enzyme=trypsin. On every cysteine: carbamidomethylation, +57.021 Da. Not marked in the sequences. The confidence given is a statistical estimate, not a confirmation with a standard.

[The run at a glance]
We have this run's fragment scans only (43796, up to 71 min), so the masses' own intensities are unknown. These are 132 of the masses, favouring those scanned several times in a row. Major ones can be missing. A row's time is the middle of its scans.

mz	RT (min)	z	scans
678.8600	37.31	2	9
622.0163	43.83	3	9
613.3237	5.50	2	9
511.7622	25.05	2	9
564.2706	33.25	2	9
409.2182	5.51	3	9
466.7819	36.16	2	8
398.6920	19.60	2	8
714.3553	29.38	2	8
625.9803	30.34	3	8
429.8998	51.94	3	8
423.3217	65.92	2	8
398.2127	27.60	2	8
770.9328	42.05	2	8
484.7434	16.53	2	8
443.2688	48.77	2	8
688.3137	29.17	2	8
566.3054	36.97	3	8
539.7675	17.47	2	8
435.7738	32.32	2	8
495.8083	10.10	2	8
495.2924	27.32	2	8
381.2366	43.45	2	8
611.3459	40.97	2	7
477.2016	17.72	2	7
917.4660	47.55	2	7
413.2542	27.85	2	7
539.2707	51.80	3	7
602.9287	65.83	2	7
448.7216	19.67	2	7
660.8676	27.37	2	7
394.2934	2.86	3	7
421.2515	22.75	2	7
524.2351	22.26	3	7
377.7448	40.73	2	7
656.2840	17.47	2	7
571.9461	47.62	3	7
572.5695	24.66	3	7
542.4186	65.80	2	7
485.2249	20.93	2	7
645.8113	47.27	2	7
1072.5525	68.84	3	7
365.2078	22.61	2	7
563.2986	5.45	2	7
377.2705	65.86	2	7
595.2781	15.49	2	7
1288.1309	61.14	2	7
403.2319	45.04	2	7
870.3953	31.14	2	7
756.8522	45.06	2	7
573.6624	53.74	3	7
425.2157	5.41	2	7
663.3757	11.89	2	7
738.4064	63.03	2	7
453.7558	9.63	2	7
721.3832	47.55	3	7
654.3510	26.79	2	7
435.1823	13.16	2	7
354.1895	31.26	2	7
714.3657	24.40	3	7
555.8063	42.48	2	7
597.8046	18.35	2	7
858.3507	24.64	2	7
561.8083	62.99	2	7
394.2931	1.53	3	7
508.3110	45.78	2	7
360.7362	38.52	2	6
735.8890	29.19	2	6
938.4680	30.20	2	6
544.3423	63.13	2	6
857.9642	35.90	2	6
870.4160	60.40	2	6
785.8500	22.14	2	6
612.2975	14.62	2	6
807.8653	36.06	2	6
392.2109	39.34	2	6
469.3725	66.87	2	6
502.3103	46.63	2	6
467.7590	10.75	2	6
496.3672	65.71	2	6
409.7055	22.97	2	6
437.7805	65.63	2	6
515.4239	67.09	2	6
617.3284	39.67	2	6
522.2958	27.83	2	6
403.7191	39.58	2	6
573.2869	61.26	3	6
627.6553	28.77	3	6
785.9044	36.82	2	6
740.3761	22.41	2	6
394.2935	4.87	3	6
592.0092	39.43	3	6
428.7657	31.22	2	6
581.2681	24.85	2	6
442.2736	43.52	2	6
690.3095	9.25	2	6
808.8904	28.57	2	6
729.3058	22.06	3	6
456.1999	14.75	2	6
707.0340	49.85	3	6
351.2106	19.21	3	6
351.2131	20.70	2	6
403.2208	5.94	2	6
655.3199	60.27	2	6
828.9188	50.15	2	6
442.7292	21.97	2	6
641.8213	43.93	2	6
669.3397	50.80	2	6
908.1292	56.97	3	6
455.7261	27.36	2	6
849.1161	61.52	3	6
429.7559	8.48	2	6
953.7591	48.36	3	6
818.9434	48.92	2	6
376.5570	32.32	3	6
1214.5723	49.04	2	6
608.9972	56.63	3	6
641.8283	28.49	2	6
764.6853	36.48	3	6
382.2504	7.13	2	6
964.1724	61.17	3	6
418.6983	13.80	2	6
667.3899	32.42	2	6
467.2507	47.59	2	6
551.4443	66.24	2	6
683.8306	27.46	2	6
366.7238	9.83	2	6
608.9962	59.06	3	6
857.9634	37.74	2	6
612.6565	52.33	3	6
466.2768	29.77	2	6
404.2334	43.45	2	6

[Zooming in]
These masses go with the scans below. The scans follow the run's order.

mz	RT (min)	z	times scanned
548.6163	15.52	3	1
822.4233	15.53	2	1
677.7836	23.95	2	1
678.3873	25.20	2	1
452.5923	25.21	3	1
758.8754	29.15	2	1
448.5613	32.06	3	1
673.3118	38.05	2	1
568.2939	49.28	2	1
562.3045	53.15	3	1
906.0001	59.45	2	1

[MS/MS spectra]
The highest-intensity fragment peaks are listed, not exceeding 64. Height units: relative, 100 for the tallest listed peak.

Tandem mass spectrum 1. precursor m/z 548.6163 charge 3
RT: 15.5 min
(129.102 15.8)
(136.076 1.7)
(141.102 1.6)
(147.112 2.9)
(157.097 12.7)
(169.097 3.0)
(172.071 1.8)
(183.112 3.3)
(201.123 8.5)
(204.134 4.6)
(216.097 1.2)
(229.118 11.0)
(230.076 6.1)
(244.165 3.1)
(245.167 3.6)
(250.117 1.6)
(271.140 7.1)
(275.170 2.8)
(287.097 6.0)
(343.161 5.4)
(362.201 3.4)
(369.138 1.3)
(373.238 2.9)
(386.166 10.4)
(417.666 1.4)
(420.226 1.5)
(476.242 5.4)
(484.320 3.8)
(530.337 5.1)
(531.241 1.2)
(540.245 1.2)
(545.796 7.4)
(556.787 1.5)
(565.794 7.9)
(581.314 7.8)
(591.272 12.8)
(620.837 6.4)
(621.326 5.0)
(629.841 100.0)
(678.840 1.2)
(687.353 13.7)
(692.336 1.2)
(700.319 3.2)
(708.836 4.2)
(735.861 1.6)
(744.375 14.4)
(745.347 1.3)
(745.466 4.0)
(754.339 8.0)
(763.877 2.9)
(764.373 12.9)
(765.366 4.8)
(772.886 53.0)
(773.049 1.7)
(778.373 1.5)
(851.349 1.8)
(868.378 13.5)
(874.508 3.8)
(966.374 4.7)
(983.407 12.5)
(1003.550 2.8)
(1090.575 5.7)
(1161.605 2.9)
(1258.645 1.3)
Candidates:
#1 VGNDPASEESKNLRK 99%
Identified fragments: 129.102 = a2+ | 141.102 = int. PA-CO | 147.112 = y1+ | 157.097 = b2+ | 169.097 = int. PA | 172.071 = int. GN | 230.076 = int. ND | 271.140 = b3+ | 287.097 = int. GND | 369.138 = b4-NH3+ | 373.238 = y6++ | 386.166 = b4+ | 530.337 = y4+ | 545.796 = y9++ | 581.314 = y10++ | 620.837 = y11-H2O++ | 621.326 = y11-NH3++ | 629.841 = y11++ | 678.840 = y12-NH3++ | 687.353 = y12++ | 735.861 = y13-NH3++ | 744.375 = y13++ | 745.466 = y6+ | 763.877 = y14-H2O++ | 764.373 = y14-NH3++ | 772.886 = y14++ | 874.508 = y7+ | 1003.550 = y8+ | 1090.575 = y9+

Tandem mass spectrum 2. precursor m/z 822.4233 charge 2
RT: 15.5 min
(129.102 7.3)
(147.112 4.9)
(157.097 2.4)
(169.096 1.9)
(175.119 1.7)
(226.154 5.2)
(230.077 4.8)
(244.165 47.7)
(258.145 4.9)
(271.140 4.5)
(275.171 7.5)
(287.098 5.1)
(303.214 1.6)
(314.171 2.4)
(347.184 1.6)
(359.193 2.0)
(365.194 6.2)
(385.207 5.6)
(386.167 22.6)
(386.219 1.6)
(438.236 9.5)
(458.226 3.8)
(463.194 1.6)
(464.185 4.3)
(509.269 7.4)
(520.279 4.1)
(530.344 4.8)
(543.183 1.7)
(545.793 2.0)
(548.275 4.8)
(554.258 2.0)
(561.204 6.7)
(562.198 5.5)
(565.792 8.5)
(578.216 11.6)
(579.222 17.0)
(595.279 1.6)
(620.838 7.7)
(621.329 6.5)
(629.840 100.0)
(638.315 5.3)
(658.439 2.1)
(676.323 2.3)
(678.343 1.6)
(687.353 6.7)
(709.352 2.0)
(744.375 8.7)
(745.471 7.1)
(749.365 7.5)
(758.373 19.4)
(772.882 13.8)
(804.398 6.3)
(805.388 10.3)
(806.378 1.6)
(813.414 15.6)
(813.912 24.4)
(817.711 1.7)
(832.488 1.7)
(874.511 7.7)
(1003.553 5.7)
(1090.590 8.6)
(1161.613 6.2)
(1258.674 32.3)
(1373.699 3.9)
The same neutral mass as scan 1, at another charge and at about the same time. The peaks in common include scan 1's y7+, y8+, y9+, y9++, y11++, y12++, y13++ and y14++.
Candidates:
#1 VGNDPASEESKNLRK 99%
Identified fragments: 129.102 = a2+ | 147.112 = y1+ | 157.097 = b2+ | 169.096 = int. PA | 230.077 = int. ND | 271.140 = b3+ | 287.098 = int. GND | 303.214 = y2+ | 386.167 = b4+ | 530.344 = y4+ | 545.793 = y9++ | 554.258 = b6+ | 620.838 = y11-H2O++ | 621.329 = y11-NH3++ | 629.840 = y11++ | 658.439 = y5+ | 678.343 = y12-H2O++ | 687.353 = y12++ | 744.375 = y13++ | 745.471 = y6+ | 749.365 = b14++ | 772.882 = y14++ | 813.414 = p-H2O++ | 813.912 = p-NH3++ | 874.511 = y7+ | 1003.553 = y8+ | 1090.590 = y9+ | 1161.613 = y10+ | 1258.674 = y11+ | 1373.699 = y12+

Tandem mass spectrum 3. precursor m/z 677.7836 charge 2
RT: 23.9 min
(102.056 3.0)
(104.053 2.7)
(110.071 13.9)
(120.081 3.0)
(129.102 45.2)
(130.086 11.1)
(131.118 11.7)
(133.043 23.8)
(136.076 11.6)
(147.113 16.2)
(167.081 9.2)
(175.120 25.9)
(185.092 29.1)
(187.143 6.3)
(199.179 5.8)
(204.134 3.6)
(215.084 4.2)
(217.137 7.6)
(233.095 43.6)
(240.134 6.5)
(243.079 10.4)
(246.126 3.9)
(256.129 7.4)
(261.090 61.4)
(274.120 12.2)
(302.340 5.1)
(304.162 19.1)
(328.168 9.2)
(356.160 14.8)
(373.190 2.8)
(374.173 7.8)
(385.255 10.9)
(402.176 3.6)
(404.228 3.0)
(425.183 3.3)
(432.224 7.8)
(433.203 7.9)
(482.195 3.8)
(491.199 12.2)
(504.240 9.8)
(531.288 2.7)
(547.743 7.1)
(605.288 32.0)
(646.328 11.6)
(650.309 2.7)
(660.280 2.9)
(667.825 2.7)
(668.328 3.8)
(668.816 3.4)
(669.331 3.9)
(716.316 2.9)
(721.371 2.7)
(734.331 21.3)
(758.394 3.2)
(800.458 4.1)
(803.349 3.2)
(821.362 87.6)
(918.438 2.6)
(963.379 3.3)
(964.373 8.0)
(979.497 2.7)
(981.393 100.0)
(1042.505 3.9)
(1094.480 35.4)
Candidates:
#1 EMICSETAEER 99%
Identified fragments: 102.056 = a1+ | 104.053 = imm(M) | 133.043 = imm(C(cam)) | 175.120 = y1+ | 233.095 = a2+ | 243.079 = b2-H2O+ | 246.126 = int. IC-CO | 261.090 = b2+ | 274.120 = int. IC | 304.162 = y2+ | 356.160 = b3-H2O+ | 374.173 = b3+ | 402.176 = y7-H2O++ | 433.203 = y3+ | 482.195 = y8-H2O++ | 491.199 = y8++ | 504.240 = y4+ | 547.743 = y9++ | 605.288 = y5+ | 716.316 = y6-H2O+ | 734.331 = y6+ | 803.349 = y7-H2O+ | 821.362 = y7+ | 963.379 = y8-H2O+ | 964.373 = y8-NH3+ | 981.393 = y8+ | 1094.480 = y9+

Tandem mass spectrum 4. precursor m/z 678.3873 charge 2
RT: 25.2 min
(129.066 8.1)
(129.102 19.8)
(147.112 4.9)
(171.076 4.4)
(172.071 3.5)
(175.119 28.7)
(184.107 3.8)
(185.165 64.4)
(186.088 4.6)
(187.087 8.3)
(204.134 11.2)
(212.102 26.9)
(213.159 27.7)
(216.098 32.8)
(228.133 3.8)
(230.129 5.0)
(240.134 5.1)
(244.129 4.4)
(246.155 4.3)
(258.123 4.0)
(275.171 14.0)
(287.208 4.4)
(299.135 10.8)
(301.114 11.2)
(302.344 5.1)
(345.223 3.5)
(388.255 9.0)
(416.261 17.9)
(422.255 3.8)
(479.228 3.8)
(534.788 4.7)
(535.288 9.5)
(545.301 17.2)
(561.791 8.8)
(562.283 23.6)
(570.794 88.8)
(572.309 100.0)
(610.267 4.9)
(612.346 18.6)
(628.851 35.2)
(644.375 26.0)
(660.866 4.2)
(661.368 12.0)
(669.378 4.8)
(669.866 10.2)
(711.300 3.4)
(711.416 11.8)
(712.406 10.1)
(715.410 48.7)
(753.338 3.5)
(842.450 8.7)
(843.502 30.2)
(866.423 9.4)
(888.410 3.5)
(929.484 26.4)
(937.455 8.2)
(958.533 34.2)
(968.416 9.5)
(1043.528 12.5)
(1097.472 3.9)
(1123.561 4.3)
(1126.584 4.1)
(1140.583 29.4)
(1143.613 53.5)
Candidates:
#1 VIGQDKAVEAVAR 99%
Identified fragments: 175.119 = y1+ | 185.165 = a2+ | 186.088 = int. GQ | 213.159 = b2+ | 244.129 = int. DK | 246.155 = y2+ | 301.114 = int. GQD | 345.223 = y3+ | 416.261 = y4+ | 422.255 = y8++ | 534.788 = y10-H2O++ | 535.288 = y10-NH3++ | 545.301 = y5+ | 572.309 = y11++ | 628.851 = y12++ | 644.375 = y6+ | 669.378 = p-H2O++ | 669.866 = p-NH3++ | 712.406 = b7+ | 715.410 = y7+ | 843.502 = y8+ | 958.533 = y9+ | 1126.584 = y11-NH3+ | 1143.613 = y11+

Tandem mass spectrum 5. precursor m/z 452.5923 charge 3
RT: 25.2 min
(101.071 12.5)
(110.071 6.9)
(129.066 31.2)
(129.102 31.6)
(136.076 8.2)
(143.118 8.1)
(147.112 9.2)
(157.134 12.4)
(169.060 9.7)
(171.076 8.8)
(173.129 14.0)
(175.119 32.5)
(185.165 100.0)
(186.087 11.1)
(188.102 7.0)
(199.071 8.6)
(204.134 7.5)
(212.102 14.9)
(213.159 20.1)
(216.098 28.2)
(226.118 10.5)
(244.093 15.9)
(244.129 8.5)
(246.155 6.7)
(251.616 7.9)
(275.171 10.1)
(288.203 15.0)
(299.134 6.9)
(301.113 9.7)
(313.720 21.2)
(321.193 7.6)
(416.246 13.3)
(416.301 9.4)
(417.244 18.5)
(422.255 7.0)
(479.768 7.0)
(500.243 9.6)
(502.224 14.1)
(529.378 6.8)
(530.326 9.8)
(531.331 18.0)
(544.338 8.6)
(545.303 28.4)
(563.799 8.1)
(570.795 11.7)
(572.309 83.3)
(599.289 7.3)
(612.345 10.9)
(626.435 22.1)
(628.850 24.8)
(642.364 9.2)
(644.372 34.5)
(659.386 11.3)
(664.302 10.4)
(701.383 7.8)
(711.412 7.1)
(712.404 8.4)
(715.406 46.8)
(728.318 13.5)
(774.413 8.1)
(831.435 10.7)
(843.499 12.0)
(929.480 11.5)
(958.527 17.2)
The same neutral mass as scan 4, at another charge and at about the same time. The peaks in common include scan 4's y5+, y6+, y7+, y8+, y8++, y9+, y11++ and y12++.
Candidates:
#1 VIGQDKAVEAVAR 99%
Identified fragments: 101.071 = imm(Q) | 175.119 = y1+ | 185.165 = a2+ | 186.087 = int. GQ | 213.159 = b2+ | 216.098 = int. QD-CO | 244.093 = int. QD | 244.129 = int. DK | 246.155 = y2+ | 301.113 = int. GQD | 422.255 = y8++ | 479.768 = y9++ | 545.303 = y5+ | 563.799 = y11-NH3++ | 572.309 = y11++ | 628.850 = y12++ | 644.372 = y6+ | 712.404 = b7+ | 715.406 = y7+ | 843.499 = y8+ | 958.527 = y9+

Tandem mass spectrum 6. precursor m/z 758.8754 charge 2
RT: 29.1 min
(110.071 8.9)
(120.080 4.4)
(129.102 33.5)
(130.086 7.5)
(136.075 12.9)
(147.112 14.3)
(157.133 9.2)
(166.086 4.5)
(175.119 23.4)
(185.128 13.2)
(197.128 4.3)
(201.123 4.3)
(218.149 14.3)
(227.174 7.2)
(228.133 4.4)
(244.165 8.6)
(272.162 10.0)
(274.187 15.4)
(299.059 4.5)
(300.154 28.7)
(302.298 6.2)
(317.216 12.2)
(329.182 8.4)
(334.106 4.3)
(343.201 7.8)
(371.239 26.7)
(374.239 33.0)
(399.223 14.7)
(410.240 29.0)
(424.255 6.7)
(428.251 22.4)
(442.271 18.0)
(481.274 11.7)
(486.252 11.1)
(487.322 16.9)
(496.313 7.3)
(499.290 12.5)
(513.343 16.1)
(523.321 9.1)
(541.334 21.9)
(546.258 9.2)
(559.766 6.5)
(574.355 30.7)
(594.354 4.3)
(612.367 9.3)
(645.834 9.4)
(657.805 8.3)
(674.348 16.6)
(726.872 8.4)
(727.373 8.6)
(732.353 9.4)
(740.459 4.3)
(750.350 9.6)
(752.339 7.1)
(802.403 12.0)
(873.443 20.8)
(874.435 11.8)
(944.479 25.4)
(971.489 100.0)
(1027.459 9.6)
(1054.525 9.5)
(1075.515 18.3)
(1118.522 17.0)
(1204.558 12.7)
Candidates:
#1 LAQEMAAQTSDPVR 99%
Identified fragments: 157.133 = a2+ | 175.119 = y1+ | 185.128 = b2+ | 274.187 = y2+ | 371.239 = y3+ | 657.805 = y12-H2O++ | 674.348 = y6+ | 802.403 = y7+ | 873.443 = y8+ | 944.479 = y9+ | 1075.515 = y10+ | 1204.558 = y11+

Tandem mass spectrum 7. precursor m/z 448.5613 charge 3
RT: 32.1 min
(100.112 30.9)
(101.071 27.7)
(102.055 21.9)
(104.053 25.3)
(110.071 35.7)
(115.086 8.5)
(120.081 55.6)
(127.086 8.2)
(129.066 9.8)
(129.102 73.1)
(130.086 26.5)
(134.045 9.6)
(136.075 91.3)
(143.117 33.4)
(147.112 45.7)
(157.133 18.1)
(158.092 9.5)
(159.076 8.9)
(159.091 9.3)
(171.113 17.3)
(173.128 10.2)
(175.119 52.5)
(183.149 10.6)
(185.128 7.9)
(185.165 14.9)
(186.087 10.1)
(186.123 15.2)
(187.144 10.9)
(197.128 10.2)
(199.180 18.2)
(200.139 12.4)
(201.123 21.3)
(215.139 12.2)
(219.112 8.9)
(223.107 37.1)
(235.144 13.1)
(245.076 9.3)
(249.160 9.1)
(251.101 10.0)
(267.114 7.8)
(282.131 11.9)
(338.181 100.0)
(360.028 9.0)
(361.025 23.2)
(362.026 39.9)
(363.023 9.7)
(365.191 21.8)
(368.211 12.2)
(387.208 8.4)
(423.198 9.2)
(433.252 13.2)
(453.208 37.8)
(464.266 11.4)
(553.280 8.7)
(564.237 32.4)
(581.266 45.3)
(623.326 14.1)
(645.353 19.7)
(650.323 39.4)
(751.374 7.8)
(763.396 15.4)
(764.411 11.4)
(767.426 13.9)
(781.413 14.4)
Candidates:
#1 NIHVEGLQDYR 99%
Identified fragments: 101.071 = imm(Q) | 102.055 = imm(E) | 110.071 = imm(H) | 136.075 = imm(Y) | 158.092 = y1-NH3+ | 175.119 = y1+ | 200.139 = a2+ | 282.131 = y4-H2O++ | 338.181 = y2+ | 365.191 = b3+ | 423.198 = int. HVEG | 453.208 = y3+ | 464.266 = b4+ | 564.237 = y4-NH3+ | 581.266 = y4+ | 650.323 = b6+ | 751.374 = y6+

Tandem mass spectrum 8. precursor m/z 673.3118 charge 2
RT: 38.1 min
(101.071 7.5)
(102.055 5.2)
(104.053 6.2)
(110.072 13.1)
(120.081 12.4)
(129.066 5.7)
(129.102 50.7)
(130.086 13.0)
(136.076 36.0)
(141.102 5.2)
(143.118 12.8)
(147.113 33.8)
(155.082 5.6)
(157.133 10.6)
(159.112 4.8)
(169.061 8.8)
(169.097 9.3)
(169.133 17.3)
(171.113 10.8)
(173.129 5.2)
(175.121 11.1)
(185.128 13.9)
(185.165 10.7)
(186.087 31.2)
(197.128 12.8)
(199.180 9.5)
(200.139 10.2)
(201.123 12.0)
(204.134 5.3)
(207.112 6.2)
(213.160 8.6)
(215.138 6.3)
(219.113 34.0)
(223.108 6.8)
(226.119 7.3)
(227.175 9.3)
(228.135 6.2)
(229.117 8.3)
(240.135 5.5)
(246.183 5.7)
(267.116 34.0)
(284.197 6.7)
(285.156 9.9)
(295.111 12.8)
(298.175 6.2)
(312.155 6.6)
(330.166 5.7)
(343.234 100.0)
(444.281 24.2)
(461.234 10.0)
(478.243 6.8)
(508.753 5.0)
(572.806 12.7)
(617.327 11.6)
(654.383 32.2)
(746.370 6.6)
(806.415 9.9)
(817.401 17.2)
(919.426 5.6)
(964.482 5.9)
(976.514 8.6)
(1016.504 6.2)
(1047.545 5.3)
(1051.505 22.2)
Candidates:
#1 YMSFAEGVEQGK 99%
Identified fragments: 101.071 = imm(Q) | 102.055 = imm(E) | 104.053 = imm(M) | 120.081 = imm(F) | 129.102 = y1-H2O+ | 130.086 = y1-NH3+ | 136.076 = imm(Y) | 147.113 = y1+ | 204.134 = y2+ | 267.116 = a2+ | 295.111 = b2+ | 461.234 = y4+ | 617.327 = y6+ | 746.370 = y7+ | 817.401 = y8+ | 964.482 = y9+ | 1051.505 = y10+

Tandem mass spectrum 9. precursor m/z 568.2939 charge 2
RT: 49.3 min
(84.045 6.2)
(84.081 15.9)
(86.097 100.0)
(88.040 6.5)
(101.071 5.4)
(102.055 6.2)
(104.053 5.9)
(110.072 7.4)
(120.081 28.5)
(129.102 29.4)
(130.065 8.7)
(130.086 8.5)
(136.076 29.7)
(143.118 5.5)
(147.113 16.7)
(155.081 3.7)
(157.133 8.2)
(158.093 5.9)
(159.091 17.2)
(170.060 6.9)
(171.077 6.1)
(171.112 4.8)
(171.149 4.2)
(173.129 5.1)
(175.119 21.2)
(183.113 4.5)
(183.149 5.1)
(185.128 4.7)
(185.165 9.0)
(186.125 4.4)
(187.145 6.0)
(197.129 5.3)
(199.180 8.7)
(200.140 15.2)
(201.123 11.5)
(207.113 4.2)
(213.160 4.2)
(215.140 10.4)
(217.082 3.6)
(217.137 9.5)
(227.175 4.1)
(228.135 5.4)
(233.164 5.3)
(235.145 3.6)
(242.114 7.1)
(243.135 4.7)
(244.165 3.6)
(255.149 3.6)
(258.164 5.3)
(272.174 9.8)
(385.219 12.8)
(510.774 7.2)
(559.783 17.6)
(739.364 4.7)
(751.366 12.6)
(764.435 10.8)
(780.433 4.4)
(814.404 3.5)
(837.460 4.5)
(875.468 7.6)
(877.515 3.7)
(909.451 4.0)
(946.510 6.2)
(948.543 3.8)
Candidates: none found

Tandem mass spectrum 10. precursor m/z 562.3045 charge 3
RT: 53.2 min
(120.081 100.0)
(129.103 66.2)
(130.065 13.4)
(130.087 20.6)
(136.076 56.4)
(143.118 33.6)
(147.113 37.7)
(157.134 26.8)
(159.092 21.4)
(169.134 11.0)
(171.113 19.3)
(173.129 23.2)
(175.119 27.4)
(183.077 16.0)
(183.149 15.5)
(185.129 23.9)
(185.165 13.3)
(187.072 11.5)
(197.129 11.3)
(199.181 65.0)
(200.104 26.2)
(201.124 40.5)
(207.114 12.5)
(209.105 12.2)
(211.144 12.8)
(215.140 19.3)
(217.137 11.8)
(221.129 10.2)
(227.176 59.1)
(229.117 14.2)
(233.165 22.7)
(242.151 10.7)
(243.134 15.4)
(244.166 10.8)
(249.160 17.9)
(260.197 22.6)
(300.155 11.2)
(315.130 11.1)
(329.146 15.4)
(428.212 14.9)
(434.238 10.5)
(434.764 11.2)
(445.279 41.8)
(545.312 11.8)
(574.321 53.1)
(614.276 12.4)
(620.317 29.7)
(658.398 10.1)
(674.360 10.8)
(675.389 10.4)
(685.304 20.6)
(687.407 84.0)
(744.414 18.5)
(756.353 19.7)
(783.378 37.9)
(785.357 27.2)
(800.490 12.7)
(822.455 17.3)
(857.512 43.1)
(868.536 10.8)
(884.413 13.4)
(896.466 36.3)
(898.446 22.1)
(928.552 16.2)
Candidates:
#1 AQEAVDAAAGILEGQIK selected as M+1 99%
Identified fragments: 129.103 = y1-H2O+ | 130.087 = y1-NH3+ | 147.113 = y1+ | 183.077 = b2-NH3+ | 200.104 = b2+ | 242.151 = int. AGI | 260.197 = y2+ | 300.155 = int. EAV | 315.130 = int. EGQ | 329.146 = b3+ | 428.212 = int. QEAV | 445.279 = y4+ | 574.321 = y5+ | 614.276 = b6+ | 687.407 = y6+ | 756.353 = b8+ | 800.490 = y7+ | 857.512 = y8+ | 884.413 = b10+ | 928.552 = y9+

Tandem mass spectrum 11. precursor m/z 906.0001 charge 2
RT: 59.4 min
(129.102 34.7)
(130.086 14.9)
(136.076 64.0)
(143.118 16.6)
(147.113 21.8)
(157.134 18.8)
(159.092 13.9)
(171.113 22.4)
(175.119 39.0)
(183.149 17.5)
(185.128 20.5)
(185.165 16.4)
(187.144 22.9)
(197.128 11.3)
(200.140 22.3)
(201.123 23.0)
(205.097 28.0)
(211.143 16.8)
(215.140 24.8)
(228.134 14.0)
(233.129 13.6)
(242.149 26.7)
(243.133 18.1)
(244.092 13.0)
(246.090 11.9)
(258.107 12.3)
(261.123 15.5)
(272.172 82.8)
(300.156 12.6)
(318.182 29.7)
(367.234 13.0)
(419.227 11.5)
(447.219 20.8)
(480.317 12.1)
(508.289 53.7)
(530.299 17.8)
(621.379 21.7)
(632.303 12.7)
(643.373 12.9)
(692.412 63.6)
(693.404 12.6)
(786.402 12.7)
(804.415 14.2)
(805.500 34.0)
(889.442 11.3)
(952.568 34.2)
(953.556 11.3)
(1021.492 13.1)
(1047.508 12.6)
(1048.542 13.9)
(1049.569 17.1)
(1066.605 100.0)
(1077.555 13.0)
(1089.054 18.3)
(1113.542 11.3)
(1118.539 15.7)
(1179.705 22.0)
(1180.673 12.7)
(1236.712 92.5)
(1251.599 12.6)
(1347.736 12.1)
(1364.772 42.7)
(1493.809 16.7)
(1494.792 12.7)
Candidates:
#1 FGLEQGINFIAISFVR 99%
Identified fragments: 143.118 = int. GL-CO | 157.134 = int. IA-CO | 171.113 = int. GL | 175.119 = y1+ | 185.128 = int. IA | 200.140 = int. IN-CO | 201.123 = int. IS | 205.097 = b2+ | 215.140 = int. LE-CO | 228.134 = int. IN | 243.133 = int. LE | 258.107 = int. EQ | 300.156 = int. GLE | 318.182 = b3+ | 419.227 = a4+ | 447.219 = b4+ | 508.289 = y4+ | 621.379 = y5+ | 632.303 = b6+ | 692.412 = y6+ | 805.500 = y7+ | 952.568 = y8+ | 1049.569 = y9-NH3+ | 1066.605 = y9+ | 1179.705 = y10+ | 1236.712 = y11+ | 1347.736 = y12-NH3+ | 1364.772 = y12+ | 1493.809 = y13+

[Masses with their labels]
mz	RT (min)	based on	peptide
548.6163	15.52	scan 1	VGNDPASEESKNLRK
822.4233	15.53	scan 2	VGNDPASEESKNLRK
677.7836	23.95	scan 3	EMICSETAEER
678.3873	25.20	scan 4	VIGQDKAVEAVAR
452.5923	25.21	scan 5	VIGQDKAVEAVAR
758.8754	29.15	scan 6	LAQEMAAQTSDPVR
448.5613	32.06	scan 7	NIHVEGLQDYR
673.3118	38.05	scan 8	YMSFAEGVEQGK
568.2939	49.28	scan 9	unassigned
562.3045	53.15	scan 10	AQEAVDAAAGILEGQIK selected as M+1
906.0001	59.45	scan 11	FGLEQGINFIAISFVR